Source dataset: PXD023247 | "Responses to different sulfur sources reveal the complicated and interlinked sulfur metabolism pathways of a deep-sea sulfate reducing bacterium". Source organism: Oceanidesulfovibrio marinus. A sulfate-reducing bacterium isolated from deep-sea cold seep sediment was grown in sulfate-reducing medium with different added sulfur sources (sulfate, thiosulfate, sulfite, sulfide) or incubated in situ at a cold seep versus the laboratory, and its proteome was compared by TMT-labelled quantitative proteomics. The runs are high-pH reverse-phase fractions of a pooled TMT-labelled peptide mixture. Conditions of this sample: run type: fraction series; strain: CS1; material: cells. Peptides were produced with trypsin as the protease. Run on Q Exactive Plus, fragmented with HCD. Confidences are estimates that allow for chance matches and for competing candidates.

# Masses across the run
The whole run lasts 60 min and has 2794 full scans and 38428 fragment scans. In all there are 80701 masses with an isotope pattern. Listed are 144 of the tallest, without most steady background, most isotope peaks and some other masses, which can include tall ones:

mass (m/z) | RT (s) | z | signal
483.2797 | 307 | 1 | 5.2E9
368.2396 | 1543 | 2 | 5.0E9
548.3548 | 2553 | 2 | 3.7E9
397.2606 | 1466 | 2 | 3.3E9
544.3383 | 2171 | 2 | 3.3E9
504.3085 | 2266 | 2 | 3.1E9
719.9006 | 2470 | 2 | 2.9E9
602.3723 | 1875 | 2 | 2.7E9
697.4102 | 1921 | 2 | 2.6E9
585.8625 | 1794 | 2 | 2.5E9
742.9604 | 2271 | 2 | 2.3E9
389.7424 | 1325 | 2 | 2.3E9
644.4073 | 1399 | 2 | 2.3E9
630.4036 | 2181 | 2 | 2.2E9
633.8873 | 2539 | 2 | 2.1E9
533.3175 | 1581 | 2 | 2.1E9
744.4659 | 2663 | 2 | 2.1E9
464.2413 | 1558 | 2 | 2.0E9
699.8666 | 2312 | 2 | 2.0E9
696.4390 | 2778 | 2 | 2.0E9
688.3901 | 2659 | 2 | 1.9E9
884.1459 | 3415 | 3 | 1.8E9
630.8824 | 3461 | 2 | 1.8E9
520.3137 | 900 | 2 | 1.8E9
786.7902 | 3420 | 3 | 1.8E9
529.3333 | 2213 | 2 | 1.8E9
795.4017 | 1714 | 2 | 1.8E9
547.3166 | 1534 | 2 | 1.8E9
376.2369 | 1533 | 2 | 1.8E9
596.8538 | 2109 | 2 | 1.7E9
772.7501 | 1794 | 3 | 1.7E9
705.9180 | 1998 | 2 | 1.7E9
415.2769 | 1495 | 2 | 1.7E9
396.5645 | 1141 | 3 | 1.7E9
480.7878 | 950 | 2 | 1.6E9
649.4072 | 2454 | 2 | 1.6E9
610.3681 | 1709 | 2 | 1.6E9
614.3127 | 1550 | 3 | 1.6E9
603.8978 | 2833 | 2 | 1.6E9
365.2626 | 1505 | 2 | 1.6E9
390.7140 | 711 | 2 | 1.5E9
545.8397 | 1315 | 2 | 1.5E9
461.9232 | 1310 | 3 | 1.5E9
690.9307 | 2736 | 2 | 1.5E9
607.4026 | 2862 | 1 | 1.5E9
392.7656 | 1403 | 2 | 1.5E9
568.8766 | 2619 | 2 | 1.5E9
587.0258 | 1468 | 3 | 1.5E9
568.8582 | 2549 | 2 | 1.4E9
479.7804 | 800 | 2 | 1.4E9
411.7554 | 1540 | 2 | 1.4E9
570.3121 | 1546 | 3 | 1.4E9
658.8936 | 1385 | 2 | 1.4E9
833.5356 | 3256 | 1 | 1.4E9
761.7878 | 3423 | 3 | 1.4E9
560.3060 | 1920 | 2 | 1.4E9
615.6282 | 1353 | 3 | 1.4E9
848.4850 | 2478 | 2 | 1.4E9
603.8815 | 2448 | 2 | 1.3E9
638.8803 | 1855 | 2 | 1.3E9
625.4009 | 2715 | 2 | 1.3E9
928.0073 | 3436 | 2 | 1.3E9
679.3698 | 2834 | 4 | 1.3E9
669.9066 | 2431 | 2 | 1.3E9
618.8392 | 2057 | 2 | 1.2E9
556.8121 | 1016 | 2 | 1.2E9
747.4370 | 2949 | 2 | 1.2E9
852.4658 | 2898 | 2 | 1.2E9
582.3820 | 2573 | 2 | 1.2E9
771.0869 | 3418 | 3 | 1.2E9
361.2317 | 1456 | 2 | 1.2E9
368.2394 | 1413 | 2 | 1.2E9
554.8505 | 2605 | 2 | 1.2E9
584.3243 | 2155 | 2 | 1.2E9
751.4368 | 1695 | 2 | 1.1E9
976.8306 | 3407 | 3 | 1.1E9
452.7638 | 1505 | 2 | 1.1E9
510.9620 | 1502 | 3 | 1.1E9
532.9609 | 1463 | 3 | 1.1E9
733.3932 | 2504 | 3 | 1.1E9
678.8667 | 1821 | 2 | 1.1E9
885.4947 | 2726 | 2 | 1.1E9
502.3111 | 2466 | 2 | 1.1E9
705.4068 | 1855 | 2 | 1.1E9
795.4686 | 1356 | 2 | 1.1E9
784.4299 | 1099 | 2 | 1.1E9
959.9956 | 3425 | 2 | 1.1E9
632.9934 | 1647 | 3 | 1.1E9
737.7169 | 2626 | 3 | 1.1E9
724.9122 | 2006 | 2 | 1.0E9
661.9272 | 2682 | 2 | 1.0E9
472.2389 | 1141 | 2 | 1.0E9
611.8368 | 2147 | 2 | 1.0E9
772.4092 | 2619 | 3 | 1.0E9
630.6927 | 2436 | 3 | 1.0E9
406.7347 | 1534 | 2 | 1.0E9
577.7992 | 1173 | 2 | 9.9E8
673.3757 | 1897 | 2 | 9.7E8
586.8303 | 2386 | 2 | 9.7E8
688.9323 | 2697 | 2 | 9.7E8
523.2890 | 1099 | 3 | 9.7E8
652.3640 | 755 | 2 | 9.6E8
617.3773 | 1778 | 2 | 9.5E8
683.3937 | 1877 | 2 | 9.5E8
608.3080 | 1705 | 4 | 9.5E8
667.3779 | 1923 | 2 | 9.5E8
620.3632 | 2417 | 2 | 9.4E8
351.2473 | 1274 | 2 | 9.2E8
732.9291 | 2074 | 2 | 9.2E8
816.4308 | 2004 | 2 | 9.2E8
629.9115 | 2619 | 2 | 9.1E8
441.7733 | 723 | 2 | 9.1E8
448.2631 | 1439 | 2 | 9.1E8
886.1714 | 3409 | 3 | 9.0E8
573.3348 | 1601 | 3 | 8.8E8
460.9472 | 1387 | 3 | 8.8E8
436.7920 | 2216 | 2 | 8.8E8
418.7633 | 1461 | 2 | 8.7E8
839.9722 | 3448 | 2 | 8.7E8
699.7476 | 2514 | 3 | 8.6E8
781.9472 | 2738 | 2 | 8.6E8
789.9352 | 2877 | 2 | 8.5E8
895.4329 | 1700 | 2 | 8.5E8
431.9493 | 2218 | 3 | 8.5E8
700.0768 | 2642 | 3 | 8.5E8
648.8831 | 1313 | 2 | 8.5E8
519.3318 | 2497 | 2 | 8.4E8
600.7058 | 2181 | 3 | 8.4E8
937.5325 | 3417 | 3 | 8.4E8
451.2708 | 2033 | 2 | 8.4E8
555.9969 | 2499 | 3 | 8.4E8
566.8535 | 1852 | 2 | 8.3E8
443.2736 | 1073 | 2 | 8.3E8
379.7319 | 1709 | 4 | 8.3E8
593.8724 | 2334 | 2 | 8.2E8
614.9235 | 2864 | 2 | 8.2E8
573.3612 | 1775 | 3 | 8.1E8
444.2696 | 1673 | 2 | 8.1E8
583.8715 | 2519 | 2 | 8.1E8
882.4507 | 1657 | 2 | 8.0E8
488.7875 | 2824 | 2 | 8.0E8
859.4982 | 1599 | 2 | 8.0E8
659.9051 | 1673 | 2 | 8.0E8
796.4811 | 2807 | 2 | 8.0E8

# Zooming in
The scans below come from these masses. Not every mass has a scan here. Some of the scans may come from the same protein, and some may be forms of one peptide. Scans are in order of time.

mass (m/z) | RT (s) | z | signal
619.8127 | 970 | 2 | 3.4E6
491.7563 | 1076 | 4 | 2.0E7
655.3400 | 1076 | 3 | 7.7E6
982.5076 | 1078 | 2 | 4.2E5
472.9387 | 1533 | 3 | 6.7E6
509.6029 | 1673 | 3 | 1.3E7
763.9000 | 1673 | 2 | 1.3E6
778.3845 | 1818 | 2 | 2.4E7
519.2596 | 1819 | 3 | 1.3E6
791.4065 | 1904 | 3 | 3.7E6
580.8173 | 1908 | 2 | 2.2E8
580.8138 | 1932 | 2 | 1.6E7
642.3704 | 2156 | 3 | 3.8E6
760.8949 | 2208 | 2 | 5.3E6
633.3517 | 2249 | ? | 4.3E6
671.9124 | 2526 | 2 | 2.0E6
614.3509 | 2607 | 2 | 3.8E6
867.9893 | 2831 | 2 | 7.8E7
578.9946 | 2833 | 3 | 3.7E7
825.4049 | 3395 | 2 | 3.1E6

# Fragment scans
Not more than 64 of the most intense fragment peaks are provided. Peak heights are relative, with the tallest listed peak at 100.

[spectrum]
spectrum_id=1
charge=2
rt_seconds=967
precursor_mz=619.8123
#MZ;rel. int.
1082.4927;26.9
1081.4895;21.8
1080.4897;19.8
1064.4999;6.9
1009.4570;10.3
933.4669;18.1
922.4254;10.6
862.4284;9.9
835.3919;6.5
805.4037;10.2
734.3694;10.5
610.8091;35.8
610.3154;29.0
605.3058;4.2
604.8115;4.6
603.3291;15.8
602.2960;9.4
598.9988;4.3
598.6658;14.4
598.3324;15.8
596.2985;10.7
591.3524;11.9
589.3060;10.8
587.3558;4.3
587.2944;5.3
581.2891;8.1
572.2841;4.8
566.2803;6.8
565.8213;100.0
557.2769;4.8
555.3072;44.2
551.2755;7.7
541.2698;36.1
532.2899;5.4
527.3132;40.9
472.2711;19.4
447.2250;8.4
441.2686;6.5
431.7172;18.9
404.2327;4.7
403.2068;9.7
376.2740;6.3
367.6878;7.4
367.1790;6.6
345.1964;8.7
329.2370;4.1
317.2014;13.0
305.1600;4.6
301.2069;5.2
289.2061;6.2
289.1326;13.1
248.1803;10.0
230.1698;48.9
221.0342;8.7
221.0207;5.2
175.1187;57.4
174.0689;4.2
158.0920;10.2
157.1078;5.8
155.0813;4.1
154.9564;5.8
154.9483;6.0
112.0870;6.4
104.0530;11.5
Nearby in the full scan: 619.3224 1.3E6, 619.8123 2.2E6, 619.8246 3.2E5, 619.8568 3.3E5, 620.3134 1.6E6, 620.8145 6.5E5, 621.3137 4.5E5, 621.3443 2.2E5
Annotation: M immonium at 104.0530; R-NH3 immonium at 112.0870; y1-H2O at 157.1078; y1-NH3 at 158.0920; y1 at 175.1187; whole tag at 230.1698; y2-NH3 at 289.1326; a1 at 289.2061; b1 at 317.2014; b2 at 404.2327; b4 at 532.2899; b5 at 603.3291; p-H2O^2 at 610.8091; b6 at 734.3694; b7 at 805.4037; y9 at 835.3919; b8 at 862.4284; y10 at 922.4254; b9 at 933.4669; b10 at 1064.4999
Putative peptide: [+229.1629]-SSGAAMAGAMR (very strong, 99%)
From: cysteine synthase (E8L03_09290, A0ABX6NFW0)

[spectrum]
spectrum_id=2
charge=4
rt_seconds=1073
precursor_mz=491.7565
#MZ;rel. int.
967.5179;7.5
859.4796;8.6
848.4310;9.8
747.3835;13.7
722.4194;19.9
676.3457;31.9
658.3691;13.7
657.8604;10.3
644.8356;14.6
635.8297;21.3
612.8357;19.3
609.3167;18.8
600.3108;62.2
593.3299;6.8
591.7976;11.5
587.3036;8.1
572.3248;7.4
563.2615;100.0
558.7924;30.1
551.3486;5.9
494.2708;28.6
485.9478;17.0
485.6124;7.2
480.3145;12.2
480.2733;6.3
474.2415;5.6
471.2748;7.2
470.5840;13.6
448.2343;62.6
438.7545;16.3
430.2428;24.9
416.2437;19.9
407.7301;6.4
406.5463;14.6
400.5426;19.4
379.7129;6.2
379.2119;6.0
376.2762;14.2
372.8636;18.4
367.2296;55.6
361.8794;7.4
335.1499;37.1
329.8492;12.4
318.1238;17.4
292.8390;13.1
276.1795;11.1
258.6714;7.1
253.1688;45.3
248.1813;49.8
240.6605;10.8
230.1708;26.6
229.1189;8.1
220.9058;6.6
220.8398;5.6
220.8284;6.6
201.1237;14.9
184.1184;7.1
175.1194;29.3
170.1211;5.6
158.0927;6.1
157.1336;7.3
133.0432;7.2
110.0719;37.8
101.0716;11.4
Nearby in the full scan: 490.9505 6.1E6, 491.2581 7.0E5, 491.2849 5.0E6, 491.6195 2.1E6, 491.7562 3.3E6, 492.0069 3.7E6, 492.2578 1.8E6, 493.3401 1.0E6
Annotation: Q immonium at 101.0716; H immonium at 110.0719; C(cam) immonium at 133.0432; y1-NH3 at 158.0927; y1 at 175.1194; b1^2 at 184.1184; int LD-CO at 201.1237; int LD at 229.1189; whole tag at 230.1708; b2^2 at 240.6605; b3^2 at 276.1795; y2-NH3 at 318.1238; b7^3 at 329.8492; y2 at 335.1499; b1 at 367.2296; b8^3 at 372.8636; b9^3 at 406.5463; b6^2 at 430.2428; y3 at 448.2343; b2 at 480.3145; b7^2 at 494.2708; b3 at 551.3486; b8^2 at 558.7924; y4 at 563.2615; b9-H2O^2 at 600.3108; b9^2 at 609.3167; b10-H2O^2 at 635.8297; b10^2 at 644.8356; y5 at 676.3457; b5 at 722.4194; y6 at 747.3835; y7 at 848.4310; b6 at 859.4796
Putative peptide: [+229.1629]-HLAGNHQETALDIC[+57.0215]R (very strong, 99%)
From: cysteine synthase (E8L03_09290, A0ABX6NFW0)

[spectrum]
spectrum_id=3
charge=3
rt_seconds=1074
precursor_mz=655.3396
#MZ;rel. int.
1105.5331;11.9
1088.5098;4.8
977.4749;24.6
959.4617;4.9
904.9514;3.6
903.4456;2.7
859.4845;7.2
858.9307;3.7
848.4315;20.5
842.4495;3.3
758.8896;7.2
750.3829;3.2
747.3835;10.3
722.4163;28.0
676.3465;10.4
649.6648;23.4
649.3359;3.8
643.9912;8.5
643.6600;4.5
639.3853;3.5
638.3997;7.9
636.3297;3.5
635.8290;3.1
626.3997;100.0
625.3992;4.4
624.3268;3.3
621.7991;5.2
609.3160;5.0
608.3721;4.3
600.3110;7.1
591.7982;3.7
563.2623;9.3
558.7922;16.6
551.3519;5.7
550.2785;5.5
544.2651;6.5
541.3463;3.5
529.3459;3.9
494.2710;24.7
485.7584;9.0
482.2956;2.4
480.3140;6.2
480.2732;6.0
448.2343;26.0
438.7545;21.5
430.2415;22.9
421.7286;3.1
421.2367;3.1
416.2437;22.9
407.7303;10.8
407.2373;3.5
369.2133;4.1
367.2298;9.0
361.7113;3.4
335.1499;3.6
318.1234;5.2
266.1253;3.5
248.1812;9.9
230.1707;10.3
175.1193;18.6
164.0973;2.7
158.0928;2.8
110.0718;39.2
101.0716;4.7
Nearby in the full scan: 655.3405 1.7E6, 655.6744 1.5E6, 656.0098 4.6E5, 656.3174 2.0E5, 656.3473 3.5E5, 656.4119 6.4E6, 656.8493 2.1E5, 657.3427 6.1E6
The same neutral mass as scan 2, in a different charge state and at about the same time. The peaks in common include that scan's b9^2, y1, y2, y3, y4, y5, y6 and y7.
Annotation: Q immonium at 101.0716; H immonium at 110.0718; y1-NH3 at 158.0928; y1 at 175.1193; whole tag at 230.1707; int HQ at 266.1253; y2-NH3 at 318.1234; y2 at 335.1499; b5^2 at 361.7113; b1 at 367.2298; b6-H2O^2 at 421.2367; b6-NH3^2 at 421.7286; b6^2 at 430.2415; y3 at 448.2343; b2 at 480.3140; b7-NH3^2 at 485.7584; b7^2 at 494.2710; y9-H2O^2 at 544.2651; b8-NH3^2 at 550.2785; b3 at 551.3519; b8^2 at 558.7922; y4 at 563.2623; b9-H2O^2 at 600.3110; b4 at 608.3721; b9^2 at 609.3160; y10^2 at 621.7991; b10-H2O^2 at 635.8290; b10-H2O^2 13C at 636.3297; p-H2O^3 at 649.3359; p-NH3^3 at 649.6648; y5 at 676.3465; b5 at 722.4163; y6 at 747.3835; b12-NH3^2 at 750.3829; b12^2 at 758.8896; b6-NH3 at 842.4495; y7 at 848.4315; y8-H2O at 959.4617; y8 at 977.4749; y9-NH3 at 1088.5098; y9 at 1105.5331
Putative peptide: [+229.1629]-HLAGNHQETALDIC[+57.0215]R (very strong, 99%)
From: cysteine synthase (E8L03_09290, A0ABX6NFW0)

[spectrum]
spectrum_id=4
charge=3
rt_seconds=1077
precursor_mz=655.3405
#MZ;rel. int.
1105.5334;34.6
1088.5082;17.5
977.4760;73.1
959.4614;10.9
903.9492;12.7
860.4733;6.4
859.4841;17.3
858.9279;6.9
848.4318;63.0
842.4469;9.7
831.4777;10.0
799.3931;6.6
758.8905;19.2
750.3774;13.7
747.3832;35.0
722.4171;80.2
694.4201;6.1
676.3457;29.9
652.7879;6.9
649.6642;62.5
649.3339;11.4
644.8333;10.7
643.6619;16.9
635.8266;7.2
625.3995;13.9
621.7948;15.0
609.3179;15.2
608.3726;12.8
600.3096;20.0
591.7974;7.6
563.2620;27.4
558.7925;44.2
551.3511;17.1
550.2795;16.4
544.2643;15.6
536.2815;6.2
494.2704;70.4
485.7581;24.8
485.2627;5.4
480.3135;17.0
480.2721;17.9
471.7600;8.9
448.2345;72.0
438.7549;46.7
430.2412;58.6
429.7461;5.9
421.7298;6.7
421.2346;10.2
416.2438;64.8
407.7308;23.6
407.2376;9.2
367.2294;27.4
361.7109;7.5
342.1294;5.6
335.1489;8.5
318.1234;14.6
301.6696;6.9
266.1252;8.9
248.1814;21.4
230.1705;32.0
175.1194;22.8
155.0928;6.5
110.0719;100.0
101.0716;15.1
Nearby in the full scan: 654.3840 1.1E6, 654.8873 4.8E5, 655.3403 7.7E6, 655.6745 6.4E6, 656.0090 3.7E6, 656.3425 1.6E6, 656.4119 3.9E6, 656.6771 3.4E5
Same precursor as scan 3 and at about the same time. Shared peaks include that scan's y3, y4, y5, y6, y7, y8, y9 and y10^2.
Annotation: Q immonium at 101.0716; H immonium at 110.0719; y1 at 175.1194; whole tag at 230.1705; int HQ at 266.1252; y2-NH3 at 318.1234; y2 at 335.1489; b5^2 at 361.7109; b1 at 367.2294; b6-H2O^2 at 421.2346; b6-NH3^2 at 421.7298; b6^2 at 430.2412; y3 at 448.2345; b2 at 480.3135; b7-H2O^2 at 485.2627; b7-NH3^2 at 485.7581; b7^2 at 494.2704; y9-H2O^2 at 544.2643; b8-NH3^2 at 550.2795; b3 at 551.3511; b8^2 at 558.7925; y4 at 563.2620; b9-H2O^2 at 600.3096; b4 at 608.3726; b9^2 at 609.3179; y10^2 at 621.7948; b10-H2O^2 at 635.8266; b10^2 at 644.8333; p-H2O^3 at 649.3339; p-NH3^3 at 649.6642; y5 at 676.3457; a5 at 694.4201; b5 at 722.4171; y6 at 747.3832; b12-NH3^2 at 750.3774; b12^2 at 758.8905; y14^2 at 799.3931; b6-NH3 at 842.4469; y7 at 848.4318; y8-H2O at 959.4614; y8 at 977.4760; y9-NH3 at 1088.5082; y9 at 1105.5334
Putative peptide: [+229.1629]-HLAGNHQETALDIC[+57.0215]R (very strong, 99%)
From: cysteine synthase (E8L03_09290, A0ABX6NFW0)

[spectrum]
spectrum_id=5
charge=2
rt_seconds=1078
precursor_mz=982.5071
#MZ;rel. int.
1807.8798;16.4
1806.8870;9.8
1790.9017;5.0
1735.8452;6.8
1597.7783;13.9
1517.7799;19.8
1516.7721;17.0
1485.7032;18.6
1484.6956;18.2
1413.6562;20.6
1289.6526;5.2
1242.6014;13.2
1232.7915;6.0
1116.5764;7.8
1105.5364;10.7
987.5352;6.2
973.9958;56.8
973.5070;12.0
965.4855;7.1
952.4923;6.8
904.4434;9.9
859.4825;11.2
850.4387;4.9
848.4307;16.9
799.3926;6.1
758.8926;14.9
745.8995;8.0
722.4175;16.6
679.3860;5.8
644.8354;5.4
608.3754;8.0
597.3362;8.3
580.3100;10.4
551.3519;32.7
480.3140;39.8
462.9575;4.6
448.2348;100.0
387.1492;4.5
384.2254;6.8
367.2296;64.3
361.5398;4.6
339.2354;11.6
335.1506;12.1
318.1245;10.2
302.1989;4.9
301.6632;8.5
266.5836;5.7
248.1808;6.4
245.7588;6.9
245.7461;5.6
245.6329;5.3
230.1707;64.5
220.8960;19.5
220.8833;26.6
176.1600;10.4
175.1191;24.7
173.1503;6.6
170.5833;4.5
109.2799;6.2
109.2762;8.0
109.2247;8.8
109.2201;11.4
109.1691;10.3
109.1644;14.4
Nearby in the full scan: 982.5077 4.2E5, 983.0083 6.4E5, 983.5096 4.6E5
The same neutral mass as scan 4, at another charge and at about the same time. The peaks in common include that scan's b10^2, b12^2, y1, y2, y3, y7, y9 and y14^2.
Annotation: y1 at 175.1191; whole tag at 230.1707; y2-NH3 at 318.1245; y2 at 335.1506; a1 at 339.2354; b1 at 367.2296; y3 at 448.2348; b2 at 480.3140; b3 at 551.3519; b4 at 608.3754; b10^2 at 644.8354; b5 at 722.4175; b12^2 at 758.8926; y14^2 at 799.3926; y7 at 848.4307; b6 at 859.4825; p-H2O^2 at 973.5070; p-NH3^2 at 973.9958; b7 at 987.5352; y9 at 1105.5364; b8 at 1116.5764; y10 at 1242.6014; y12 at 1413.6562; y13 at 1484.6956; y13 13C at 1485.7032; b12 at 1516.7721; b12 13C at 1517.7799; y14 at 1597.7783
Putative peptide: [+229.1629]-HLAGNHQETALDIC[+57.0215]R (very strong, 99%)
From: cysteine synthase (E8L03_09290, A0ABX6NFW0)

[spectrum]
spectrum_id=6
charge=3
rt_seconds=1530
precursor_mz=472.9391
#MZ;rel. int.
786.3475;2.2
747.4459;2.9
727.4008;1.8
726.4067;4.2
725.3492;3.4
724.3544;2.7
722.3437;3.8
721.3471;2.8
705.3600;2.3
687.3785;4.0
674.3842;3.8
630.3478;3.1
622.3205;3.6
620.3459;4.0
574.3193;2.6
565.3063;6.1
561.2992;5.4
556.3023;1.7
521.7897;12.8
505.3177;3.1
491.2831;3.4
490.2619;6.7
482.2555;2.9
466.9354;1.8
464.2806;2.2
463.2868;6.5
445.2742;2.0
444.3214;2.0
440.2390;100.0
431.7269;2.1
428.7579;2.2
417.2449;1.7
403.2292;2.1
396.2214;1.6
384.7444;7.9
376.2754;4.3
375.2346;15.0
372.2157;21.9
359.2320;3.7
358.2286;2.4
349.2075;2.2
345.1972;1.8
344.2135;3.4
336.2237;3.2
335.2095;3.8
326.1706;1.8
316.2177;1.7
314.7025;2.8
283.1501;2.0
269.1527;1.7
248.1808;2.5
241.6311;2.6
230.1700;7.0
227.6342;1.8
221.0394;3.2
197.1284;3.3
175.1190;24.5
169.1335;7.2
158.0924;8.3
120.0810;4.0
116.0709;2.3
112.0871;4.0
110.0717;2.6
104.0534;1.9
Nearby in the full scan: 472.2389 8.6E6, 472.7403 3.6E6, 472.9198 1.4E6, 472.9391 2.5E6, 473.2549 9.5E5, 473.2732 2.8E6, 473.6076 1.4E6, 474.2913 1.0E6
Annotation: R-NH3 immonium at 112.0871; y1-NH3 at 158.0924; y1 at 175.1190; whole tag at 230.1700; b3^2 at 314.7025; b4^2 at 372.2157; y3 at 375.2346; b5^2 at 428.7579; b6^2 at 464.2806; p-H2O^3 at 466.9354; y4 at 490.2619; b7^2 at 521.7897; b8-H2O^2 at 556.3023; y5 at 561.2992; b8^2 at 565.3063; y6 at 674.3842
Putative peptide: [+229.1629]-RLEDLAN[+0.9840]SLR (very strong, 99%)
From: DUF2333 domain-containing protein (DQK91_03720, A0A6P1ZJL6)

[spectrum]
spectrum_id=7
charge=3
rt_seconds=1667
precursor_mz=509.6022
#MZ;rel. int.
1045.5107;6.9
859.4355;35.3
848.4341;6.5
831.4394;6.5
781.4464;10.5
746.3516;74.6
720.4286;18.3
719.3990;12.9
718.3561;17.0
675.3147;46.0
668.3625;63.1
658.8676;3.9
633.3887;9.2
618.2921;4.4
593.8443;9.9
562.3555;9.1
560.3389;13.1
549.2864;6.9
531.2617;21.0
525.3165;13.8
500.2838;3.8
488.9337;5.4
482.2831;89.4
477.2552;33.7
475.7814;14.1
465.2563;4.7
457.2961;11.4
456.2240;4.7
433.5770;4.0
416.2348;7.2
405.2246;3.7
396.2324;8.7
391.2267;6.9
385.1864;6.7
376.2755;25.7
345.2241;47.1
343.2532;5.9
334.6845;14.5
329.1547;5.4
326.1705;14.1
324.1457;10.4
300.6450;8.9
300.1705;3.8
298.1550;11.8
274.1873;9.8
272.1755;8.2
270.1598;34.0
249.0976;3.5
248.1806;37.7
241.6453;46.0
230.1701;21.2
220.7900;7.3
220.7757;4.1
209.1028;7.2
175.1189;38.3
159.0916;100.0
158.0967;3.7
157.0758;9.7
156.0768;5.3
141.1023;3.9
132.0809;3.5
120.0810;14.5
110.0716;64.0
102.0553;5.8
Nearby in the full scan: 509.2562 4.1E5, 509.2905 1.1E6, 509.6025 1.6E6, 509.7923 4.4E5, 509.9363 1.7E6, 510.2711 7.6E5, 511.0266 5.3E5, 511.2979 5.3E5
Annotation: H immonium at 110.0716; W immonium at 159.0916; y1 at 175.1189; int HA at 209.1028; whole tag at 230.1701; y4^2 at 241.6453; int LW-CO at 272.1755; y2 at 274.1873; int LW at 300.1705; int WH at 324.1457; y5-NH3^2 at 326.1705; y5^2 at 334.6845; y3 at 345.2241; y6^2 at 391.2267; b2 at 416.2348; y4-NH3 at 465.2563; y4 at 482.2831; b3 at 531.2617; b4 at 618.2921; y5 at 668.3625; b5 at 675.3147; a6 at 718.3561; b6 at 746.3516; y6 at 781.4464; a7 at 831.4394; b7 at 859.4355; b8 at 1045.5107
Putative peptide: [+229.1629]-ADDSGALWHAVR (very strong, 99%)
From: SPOR domain-containing protein (E8L03_08835, A0ABX6NEJ6)

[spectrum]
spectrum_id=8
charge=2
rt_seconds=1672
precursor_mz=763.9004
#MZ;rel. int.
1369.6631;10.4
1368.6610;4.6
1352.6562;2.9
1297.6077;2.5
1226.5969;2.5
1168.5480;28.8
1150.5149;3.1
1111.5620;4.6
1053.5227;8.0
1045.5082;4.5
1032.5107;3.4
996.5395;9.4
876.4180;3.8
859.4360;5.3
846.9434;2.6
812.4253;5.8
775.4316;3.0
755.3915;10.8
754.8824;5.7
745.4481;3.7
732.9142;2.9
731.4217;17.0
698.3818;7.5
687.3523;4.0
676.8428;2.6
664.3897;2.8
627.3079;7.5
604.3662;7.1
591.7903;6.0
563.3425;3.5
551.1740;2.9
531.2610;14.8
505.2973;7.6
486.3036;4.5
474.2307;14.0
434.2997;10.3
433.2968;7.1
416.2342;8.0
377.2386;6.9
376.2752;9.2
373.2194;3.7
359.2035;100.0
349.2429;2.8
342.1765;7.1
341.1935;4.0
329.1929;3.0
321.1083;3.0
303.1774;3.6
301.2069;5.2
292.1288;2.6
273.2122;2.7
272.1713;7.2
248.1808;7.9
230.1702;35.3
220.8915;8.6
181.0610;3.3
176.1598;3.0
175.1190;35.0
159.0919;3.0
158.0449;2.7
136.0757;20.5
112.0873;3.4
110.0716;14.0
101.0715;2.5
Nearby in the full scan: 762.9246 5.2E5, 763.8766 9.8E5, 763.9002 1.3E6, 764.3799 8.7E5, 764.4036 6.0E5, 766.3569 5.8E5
The same neutral mass as scan 7, in a different charge state and at about the same time. The peaks in common include that scan's b2, b3, b7, b8 and y1.
Annotation: H immonium at 110.0716; R-NH3 immonium at 112.0873; W immonium at 159.0919; y1 at 175.1190; whole tag at 230.1702; a1 at 273.2122; b1 at 301.2069; b2 at 416.2342; b3 at 531.2610; b9^2 at 591.7903; b10^2 at 627.3079; b11^2 at 676.8428; p-NH3^2 at 755.3915; b7 at 859.4360; y9 at 996.5395; b8 at 1045.5082; y10 at 1111.5620; y11 at 1226.5969
Putative peptide: [+229.1629]-ADDSGALWHAVR (very strong, 99%)
From: SPOR domain-containing protein (E8L03_08835, A0ABX6NEJ6)

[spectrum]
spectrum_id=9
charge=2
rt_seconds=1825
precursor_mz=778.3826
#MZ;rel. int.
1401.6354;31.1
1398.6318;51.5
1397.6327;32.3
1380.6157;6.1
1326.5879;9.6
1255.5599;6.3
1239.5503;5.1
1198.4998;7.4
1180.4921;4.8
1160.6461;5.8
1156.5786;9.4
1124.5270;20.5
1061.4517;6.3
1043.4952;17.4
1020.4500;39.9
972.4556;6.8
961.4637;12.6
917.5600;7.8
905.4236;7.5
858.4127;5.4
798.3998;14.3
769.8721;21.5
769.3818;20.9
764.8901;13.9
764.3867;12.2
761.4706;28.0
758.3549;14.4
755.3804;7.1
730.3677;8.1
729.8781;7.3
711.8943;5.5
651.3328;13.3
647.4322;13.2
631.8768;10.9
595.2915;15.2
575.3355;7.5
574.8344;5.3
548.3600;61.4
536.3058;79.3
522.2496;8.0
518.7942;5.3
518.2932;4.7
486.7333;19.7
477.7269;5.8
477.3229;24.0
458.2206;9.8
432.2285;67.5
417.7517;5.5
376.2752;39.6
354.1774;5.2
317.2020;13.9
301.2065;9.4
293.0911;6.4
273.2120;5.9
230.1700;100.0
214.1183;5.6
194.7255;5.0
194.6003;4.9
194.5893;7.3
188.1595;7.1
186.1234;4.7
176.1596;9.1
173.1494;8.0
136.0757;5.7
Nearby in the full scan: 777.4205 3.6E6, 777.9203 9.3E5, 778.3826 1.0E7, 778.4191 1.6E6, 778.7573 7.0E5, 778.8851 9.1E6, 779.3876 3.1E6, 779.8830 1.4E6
Annotation: Y immonium at 136.0757; whole tag at 230.1700; b1 at 317.2020; y1 at 376.2752; b2 at 432.2285; y2-H2O at 518.2932; y2 at 536.3058; b3 at 595.2915; y3 at 651.3328; b4 at 758.3549; p-NH3^2 at 769.8721; y4 at 798.3998; b5 at 905.4236; y5 at 961.4637; b6 at 1020.4500; y6 at 1124.5270; y7 at 1239.5503
Putative peptide: [+229.1629]-SDYYFDC[+57.0215]K[+229.1629] (very strong, 99%)
From: Orotate phosphoribosyltransferase (pyrE, A0A6P1ZJH1)

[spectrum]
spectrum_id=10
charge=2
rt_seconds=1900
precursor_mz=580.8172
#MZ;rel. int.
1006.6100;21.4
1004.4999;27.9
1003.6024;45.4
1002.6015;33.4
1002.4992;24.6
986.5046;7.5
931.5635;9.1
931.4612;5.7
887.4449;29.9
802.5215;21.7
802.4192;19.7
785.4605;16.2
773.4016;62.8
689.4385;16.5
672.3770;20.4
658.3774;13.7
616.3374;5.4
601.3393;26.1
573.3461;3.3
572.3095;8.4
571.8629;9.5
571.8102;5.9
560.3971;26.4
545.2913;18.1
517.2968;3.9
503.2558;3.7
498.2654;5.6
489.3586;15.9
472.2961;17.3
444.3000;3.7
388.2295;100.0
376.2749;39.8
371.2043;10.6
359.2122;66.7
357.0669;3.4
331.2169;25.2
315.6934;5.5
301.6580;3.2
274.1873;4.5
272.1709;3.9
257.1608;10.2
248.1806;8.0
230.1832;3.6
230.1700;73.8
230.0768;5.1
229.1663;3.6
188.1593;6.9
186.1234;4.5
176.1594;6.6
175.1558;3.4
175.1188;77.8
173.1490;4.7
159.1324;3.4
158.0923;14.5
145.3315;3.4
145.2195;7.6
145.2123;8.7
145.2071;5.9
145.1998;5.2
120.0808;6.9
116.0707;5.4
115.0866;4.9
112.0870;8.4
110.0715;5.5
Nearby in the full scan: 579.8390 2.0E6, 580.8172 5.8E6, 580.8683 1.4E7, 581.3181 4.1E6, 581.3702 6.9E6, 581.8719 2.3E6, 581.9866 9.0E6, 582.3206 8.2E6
Annotation: R-NH3 immonium at 112.0870; y1-NH3 at 158.0923; y1 at 175.1188; int DN at 230.0768; whole tag at 230.1700; y2-NH3 at 257.1608; y2 at 274.1873; a1 at 331.2169; b1 at 359.2122; y3-NH3 at 371.2043; y3 at 388.2295; y4 at 503.2558; a2 at 517.2968; b2 at 545.2913; p-H2O^2 at 571.8102; p-H2O^2 13C at 572.3095; y5 at 616.3374; b3 at 658.3774; b4 at 773.4016; y6 at 802.4192; b5 at 887.4449; b6 at 986.5046
Putative peptide: [+229.1629]-EWLDNVR (very strong, 99%)
From: dTDP-glucose 4,6-dehydratase (rfbB, A0ABX6NBG7)

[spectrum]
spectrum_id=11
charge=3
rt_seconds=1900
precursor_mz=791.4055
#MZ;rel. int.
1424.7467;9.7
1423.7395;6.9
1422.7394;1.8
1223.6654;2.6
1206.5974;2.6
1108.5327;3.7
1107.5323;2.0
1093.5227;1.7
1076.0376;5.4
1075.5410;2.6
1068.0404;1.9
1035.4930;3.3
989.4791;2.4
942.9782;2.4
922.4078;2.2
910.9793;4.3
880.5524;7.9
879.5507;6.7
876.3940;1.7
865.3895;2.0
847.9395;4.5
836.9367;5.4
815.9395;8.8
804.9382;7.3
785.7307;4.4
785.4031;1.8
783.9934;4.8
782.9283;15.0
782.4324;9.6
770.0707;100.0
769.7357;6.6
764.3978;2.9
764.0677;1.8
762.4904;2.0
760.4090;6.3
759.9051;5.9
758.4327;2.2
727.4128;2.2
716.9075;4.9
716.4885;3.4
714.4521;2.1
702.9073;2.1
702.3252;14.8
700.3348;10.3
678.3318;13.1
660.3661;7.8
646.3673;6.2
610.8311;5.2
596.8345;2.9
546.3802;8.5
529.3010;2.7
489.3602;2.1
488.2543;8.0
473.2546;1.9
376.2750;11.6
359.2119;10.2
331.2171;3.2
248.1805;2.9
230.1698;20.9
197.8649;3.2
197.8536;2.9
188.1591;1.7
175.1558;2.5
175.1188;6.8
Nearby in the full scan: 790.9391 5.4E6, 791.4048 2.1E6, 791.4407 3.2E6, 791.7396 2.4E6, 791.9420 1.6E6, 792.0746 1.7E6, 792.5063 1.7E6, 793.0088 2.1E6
Annotation: y1 at 175.1188; whole tag at 230.1698; a1 at 331.2171; b1 at 359.2119; b2 at 488.2543; b5^2 at 529.3010; b6^2 at 610.8311; b7^2 at 660.3661; y5 at 678.3318; b4 at 700.3348; b8^2 at 716.9075; p-CH4SO^3 at 770.0707; p-H2O^3 at 785.4031; p-NH3^3 at 785.7307; y11-CH4SO^2 at 804.9382; y11^2 at 836.9367; b10^2 at 847.9395; y7-CH4SO at 876.3940; y13-CH4SO^2 at 910.9793; y13^2 at 942.9782; y8-CH4SO at 989.4791
Putative peptide: [+229.1629]-EEPDK[+229.1629]YVLM[+15.9949]DQFNNR (very strong, 99%)
From: cysteine synthase (E8L03_09290, A0ABX6NFW0)

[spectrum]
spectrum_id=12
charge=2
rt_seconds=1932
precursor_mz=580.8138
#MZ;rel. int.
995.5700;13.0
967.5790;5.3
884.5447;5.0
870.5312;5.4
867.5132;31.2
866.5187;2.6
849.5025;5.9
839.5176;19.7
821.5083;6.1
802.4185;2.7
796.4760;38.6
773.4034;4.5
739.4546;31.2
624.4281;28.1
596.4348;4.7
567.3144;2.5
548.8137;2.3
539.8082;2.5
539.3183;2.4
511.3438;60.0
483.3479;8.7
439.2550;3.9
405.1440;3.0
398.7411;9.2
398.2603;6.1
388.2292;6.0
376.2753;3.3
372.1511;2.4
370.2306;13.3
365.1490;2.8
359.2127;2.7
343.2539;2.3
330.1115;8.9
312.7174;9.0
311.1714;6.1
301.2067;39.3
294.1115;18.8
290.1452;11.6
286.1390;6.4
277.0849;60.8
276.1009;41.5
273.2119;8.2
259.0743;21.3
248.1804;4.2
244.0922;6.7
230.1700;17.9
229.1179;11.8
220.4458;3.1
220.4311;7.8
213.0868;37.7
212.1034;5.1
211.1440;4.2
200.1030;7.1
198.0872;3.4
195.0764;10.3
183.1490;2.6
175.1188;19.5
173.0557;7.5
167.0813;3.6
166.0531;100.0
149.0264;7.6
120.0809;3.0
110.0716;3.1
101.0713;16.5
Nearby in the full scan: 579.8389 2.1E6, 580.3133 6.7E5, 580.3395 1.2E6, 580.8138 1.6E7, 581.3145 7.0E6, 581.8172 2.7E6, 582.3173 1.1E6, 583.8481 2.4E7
The same precursor as scan 10. Recurring here: that scan's b1, b4, y1, y3 and y6.
Annotation: y1 at 175.1188; whole tag at 230.1700; b1 at 359.2127; y3 at 388.2292; b4 at 773.4034; y6 at 802.4185
Putative peptide: [+229.1629]-EWLDNVR (moderate, 70%) / anything else (very weak, 30%)
From: dTDP-glucose 4,6-dehydratase (rfbB, A0ABX6NBG7), if the peptide is right

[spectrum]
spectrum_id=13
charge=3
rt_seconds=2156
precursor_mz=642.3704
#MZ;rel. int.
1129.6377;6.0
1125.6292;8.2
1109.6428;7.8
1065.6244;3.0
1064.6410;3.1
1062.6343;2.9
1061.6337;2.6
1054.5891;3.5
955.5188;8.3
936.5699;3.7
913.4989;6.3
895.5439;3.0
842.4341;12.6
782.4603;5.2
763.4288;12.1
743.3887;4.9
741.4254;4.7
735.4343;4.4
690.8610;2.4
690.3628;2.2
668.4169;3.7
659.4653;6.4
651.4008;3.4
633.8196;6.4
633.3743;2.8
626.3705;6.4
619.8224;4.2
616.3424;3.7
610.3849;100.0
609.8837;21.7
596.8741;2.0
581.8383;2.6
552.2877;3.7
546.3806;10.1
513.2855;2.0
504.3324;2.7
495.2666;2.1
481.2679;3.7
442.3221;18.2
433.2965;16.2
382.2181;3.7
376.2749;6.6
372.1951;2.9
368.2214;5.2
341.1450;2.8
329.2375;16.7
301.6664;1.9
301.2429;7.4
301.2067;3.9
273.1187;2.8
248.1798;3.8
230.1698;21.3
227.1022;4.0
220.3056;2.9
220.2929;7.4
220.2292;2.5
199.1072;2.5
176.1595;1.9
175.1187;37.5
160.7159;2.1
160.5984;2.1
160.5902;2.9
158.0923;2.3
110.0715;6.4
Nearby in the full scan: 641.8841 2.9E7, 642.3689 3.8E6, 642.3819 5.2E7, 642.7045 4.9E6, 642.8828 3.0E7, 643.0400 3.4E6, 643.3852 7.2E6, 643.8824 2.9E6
Annotation: H immonium at 110.0715; whole tag at 230.1698; y1 at 376.2749; b5^2 at 382.2181; y2 at 433.2965; b7^2 at 495.2666; b3 at 513.2855; y3 at 546.3806; b9^2 at 552.2877; y9^2 at 581.8383; b4 at 626.3705; b10^2 at 633.8196; y4 at 659.4653; b11^2 at 690.3628; b11^2 13C at 690.8610; a5 at 735.4343; b5 at 763.4288; y7 at 936.5699
Putative peptide: [+229.1629]-Q[-17.0265]TALHPEGGYLLGK[+229.1629] (moderate, 70%) / anything else (very weak, 30%)
From: Orotate phosphoribosyltransferase (pyrE, A0A6P1ZJH1), if the peptide is right

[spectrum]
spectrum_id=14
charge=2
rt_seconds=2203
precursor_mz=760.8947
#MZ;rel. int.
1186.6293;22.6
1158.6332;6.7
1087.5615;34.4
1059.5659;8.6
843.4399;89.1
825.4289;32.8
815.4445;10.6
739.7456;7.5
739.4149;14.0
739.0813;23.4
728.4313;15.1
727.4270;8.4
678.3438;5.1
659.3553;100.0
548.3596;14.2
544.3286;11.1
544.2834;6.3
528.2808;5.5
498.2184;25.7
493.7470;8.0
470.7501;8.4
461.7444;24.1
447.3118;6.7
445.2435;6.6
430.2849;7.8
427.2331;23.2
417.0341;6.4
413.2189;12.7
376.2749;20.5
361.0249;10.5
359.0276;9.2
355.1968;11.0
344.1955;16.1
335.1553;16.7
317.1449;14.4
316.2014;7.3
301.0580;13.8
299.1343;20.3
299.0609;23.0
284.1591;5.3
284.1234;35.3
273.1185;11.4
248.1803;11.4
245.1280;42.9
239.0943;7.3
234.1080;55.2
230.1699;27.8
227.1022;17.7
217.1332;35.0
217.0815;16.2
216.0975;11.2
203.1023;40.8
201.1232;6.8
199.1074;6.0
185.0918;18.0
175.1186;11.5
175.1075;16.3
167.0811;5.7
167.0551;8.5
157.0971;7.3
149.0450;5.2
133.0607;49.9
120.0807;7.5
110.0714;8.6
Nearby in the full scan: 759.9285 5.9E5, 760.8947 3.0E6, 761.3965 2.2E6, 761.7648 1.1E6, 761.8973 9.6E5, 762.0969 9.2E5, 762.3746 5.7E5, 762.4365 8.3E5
Annotation: F immonium at 120.0807; y1 at 133.0607; int PS-CO at 157.0971; int PS-H2O at 167.0811; int TT-CO at 175.1075; int PS at 185.0918; int VT at 201.1232; int TT at 203.1023; y2-H2O at 216.0975; y2-NH3 at 217.0815; int PF-CO at 217.1332; whole tag at 230.1699; y2 at 234.1080; int PF at 245.1280; y3-H2O at 317.1449; y3 at 335.1553; int PFV at 344.1955; b2 at 430.2849; int PFVT at 445.2435; int PSPFV at 528.2808; b3 at 544.3286; b4 at 659.3553; y6 at 678.3438; a6 at 815.4445; b6-H2O at 825.4289; b6 at 843.4399; a8 at 1059.5659; b8 at 1087.5615; a9 at 1158.6332; b9 at 1186.6293
Putative peptide: [+229.1629]-SINDPSPFVTTN (very strong, 99%)
From: dTDP-glucose 4,6-dehydratase (rfbB, A0ABX6NBG7)

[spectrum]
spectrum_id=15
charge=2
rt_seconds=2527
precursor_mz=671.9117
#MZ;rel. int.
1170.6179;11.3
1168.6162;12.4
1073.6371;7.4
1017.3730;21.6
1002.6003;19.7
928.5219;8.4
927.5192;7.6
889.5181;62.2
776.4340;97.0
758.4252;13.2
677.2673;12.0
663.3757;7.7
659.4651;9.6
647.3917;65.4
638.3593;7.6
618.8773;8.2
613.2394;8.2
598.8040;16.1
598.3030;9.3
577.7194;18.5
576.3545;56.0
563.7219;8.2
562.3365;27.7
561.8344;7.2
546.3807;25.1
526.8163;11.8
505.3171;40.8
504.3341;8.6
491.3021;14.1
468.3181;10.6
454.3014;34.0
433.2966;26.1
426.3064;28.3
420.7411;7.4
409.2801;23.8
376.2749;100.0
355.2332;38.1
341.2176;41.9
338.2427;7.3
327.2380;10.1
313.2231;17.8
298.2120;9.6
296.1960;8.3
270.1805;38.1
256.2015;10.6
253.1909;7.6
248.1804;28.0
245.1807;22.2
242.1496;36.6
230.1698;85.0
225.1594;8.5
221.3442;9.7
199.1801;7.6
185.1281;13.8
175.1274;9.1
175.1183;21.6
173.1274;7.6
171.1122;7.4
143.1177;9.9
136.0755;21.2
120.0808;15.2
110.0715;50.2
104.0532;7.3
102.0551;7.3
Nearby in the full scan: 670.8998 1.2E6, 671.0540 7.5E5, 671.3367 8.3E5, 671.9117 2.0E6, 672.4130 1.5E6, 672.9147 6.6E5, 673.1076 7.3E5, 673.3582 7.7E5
Annotation: E immonium at 102.0551; int GL-CO at 143.1177; int GL at 171.1122; int LA at 185.1281; whole tag at 230.1698; int GLA at 242.1496; b3 at 270.1805; int LAL at 298.2120; a4 at 313.2231; b4 at 341.2176; int GLAL at 355.2332; y1 at 376.2749; a5 at 426.3064; b5 at 454.3014; y2 at 505.3171; y3 at 576.3545; y4 at 647.3917; y5-H2O at 758.4252; y5 at 776.4340; y6 at 889.5181; y7 at 1002.6003; y8 at 1073.6371
Putative peptide: VGLALIEAAEK[+229.1629] (very strong, 99%)
From: cysteine synthase (E8L03_09290, A0ABX6NFW0)

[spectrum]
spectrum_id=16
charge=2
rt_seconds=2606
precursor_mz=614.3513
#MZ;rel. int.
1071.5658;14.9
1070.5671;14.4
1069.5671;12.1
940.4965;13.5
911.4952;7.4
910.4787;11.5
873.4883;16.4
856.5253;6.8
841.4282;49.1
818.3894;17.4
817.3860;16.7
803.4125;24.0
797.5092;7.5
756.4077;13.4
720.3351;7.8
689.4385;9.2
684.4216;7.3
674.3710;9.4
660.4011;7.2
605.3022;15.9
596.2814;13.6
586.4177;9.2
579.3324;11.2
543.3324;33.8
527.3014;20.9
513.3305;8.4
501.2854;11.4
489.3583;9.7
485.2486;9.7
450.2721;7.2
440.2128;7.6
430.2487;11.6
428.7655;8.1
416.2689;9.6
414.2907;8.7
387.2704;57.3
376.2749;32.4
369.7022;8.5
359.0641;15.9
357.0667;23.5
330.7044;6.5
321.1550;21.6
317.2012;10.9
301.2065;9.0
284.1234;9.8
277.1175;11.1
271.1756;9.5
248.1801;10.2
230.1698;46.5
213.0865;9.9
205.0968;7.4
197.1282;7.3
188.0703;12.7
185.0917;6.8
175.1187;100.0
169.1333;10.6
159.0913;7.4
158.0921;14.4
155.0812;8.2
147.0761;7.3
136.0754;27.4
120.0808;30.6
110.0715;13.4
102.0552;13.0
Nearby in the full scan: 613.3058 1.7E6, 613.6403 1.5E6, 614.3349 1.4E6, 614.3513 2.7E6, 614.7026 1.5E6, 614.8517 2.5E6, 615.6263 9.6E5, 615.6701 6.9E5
Annotation: F immonium at 120.0808; Y immonium at 136.0754; y1-NH3 at 158.0921; y1 at 175.1187; whole tag at 230.1698; y2-NH3 at 271.1756; b1 at 317.2012; y3 at 387.2704; b2 at 416.2689; b3 at 579.3324; b5 at 841.4282; y7 at 911.4952; b6 at 940.4965
Putative peptide: [+229.1629]-SVYFDVLR (very strong, 99%)
From: cysteine synthase (E8L03_09290, A0ABX6NFW0)

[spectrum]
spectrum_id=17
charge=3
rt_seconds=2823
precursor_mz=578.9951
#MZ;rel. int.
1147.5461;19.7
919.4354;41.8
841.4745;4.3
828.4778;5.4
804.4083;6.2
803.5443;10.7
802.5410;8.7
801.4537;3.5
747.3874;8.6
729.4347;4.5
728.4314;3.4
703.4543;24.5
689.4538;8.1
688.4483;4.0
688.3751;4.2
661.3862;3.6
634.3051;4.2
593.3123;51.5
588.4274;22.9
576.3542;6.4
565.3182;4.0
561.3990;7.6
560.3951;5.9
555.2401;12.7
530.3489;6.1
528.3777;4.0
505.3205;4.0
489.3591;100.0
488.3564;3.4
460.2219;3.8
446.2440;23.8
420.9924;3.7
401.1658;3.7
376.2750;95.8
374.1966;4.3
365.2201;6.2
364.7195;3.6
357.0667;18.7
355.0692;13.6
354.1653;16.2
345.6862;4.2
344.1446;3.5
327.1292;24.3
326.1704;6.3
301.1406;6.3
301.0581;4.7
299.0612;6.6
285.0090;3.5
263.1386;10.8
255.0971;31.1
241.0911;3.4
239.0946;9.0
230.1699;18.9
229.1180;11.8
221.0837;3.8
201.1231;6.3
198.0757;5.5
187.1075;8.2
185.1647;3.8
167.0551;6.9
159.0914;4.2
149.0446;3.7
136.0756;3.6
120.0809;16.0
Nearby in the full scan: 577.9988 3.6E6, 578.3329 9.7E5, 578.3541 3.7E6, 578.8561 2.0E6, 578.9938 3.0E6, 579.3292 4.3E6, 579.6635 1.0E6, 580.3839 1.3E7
Annotation: F immonium at 120.0809; int DL-CO at 201.1231; int DL at 229.1180; whole tag at 230.1699; int PGGD at 327.1292; int DLD at 344.1446; y1 at 376.2750; int GDLD at 401.1658; b2 at 446.2440; y2 at 489.3591; int PGGDLD at 555.2401; a3 at 565.3182; y3 at 588.4274; b3 at 593.3123; y4 at 703.4543; b5 at 747.3874; b6 at 804.4083; b7 at 919.4354; b9 at 1147.5461
Putative peptide: [+229.1629]-TDFPGGDLDVLK[+229.1629] (very strong, 99%)
From: MBL fold metallo-hydrolase (E8L03_16540, A0ABX6NL28)

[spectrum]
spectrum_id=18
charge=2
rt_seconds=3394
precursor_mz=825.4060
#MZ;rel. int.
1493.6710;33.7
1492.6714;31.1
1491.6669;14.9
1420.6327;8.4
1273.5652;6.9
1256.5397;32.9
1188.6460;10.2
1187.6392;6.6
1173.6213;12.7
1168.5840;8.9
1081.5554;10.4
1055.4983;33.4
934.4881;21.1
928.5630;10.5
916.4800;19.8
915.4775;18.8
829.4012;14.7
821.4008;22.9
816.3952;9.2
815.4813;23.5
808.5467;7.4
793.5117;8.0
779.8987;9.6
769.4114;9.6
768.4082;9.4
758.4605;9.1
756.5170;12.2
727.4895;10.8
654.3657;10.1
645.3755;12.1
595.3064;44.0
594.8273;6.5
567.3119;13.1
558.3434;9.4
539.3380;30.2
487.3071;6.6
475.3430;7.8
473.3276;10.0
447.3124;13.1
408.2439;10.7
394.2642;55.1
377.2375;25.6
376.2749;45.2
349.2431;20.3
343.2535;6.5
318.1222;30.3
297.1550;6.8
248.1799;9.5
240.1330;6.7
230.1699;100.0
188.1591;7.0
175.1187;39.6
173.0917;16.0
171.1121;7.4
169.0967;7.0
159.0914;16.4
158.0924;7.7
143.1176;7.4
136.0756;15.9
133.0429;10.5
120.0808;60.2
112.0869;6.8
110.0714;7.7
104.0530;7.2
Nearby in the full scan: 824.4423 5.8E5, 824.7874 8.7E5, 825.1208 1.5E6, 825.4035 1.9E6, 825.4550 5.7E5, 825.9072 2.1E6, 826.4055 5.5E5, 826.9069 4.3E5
Annotation: R-NH3 immonium at 112.0869; F immonium at 120.0808; C(cam) immonium at 133.0429; y1-NH3 at 158.0924; W immonium at 159.0914; y1 at 175.1187; whole tag at 230.1699; y2-NH3 at 318.1222; a1 at 349.2431; b1 at 377.2375; a2 at 567.3119; b2 at 595.3064; p-H2O^2 at 816.3952; b4 at 821.4008; y6 at 829.4012; b5-H2O at 916.4800; b5 at 934.4881; y8 at 1055.4983; b6 at 1081.5554; b7 at 1168.5840; y9-NH3 at 1256.5397; y9 at 1273.5652
Putative peptide: [+229.1629]-FW[+31.9898]PELFSFC[+57.0215]R (strong, 90%)
From: cysteine synthase (E8L03_09290, A0ABX6NFW0)

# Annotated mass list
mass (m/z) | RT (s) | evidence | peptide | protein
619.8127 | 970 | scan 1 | [+229.1629]-SSGAAMAGAMR | cysteine synthase (A0ABX6NFW0)
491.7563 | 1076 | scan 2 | [+229.1629]-HLAGNHQETALDIC[+57.0215]R | cysteine synthase (A0ABX6NFW0)
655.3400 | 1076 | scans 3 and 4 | [+229.1629]-HLAGNHQETALDIC[+57.0215]R | cysteine synthase (A0ABX6NFW0)
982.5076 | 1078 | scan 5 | [+229.1629]-HLAGNHQETALDIC[+57.0215]R | cysteine synthase (A0ABX6NFW0)
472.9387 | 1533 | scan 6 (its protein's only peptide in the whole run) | [+229.1629]-RLEDLAN[+0.9840]SLR | DUF2333 domain-containing protein (A0A6P1ZJL6) (rests on one peptide)
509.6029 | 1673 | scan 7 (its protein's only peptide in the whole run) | [+229.1629]-ADDSGALWHAVR | SPOR domain-containing protein (A0ABX6NEJ6) (rests on one peptide)
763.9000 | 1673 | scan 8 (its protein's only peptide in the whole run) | [+229.1629]-ADDSGALWHAVR | SPOR domain-containing protein (A0ABX6NEJ6) (rests on one peptide)
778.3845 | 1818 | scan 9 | [+229.1629]-SDYYFDC[+57.0215]K[+229.1629] | pyrE
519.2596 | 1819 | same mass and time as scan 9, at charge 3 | [+229.1629]-SDYYFDC[+57.0215]K[+229.1629] | pyrE
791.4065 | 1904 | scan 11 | [+229.1629]-EEPDK[+229.1629]YVLM[+15.9949]DQFNNR | cysteine synthase (A0ABX6NFW0)
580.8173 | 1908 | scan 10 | [+229.1629]-EWLDNVR | rfbB
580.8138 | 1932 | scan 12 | [+229.1629]-EWLDNVR (uncertain) | rfbB, if the peptide is right
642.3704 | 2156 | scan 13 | [+229.1629]-Q[-17.0265]TALHPEGGYLLGK[+229.1629] (uncertain) | pyrE, if the peptide is right
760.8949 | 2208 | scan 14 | [+229.1629]-SINDPSPFVTTN | rfbB
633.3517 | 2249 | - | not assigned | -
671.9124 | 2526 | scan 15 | VGLALIEAAEK[+229.1629] | cysteine synthase (A0ABX6NFW0)
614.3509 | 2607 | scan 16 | [+229.1629]-SVYFDVLR | cysteine synthase (A0ABX6NFW0)
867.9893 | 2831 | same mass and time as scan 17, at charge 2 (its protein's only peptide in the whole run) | [+229.1629]-TDFPGGDLDVLK[+229.1629] | MBL fold metallo-hydrolase (A0ABX6NL28) (rests on one peptide)
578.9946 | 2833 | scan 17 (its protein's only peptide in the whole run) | [+229.1629]-TDFPGGDLDVLK[+229.1629] | MBL fold metallo-hydrolase (A0ABX6NL28) (rests on one peptide)
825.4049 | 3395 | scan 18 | [+229.1629]-FW[+31.9898]PELFSFC[+57.0215]R | cysteine synthase (A0ABX6NFW0)

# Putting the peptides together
- Scans 1, 2, 3, 4, 5, 11, 15, 16 and 18: 6 peptides of cysteine synthase (E8L03_09290, A0ABX6NFW0). These scans cover residues 49-59, 137-151, 262-272, 420-434, 448-455 and 665-674 of its 770 residues.
- Scans 10 and 14: 2 peptides of dTDP-glucose 4,6-dehydratase (rfbB, A0ABX6NBG7). These scans cover residues 93-104 and 318-324 of its 340 residues. Scan 12 may belong here too.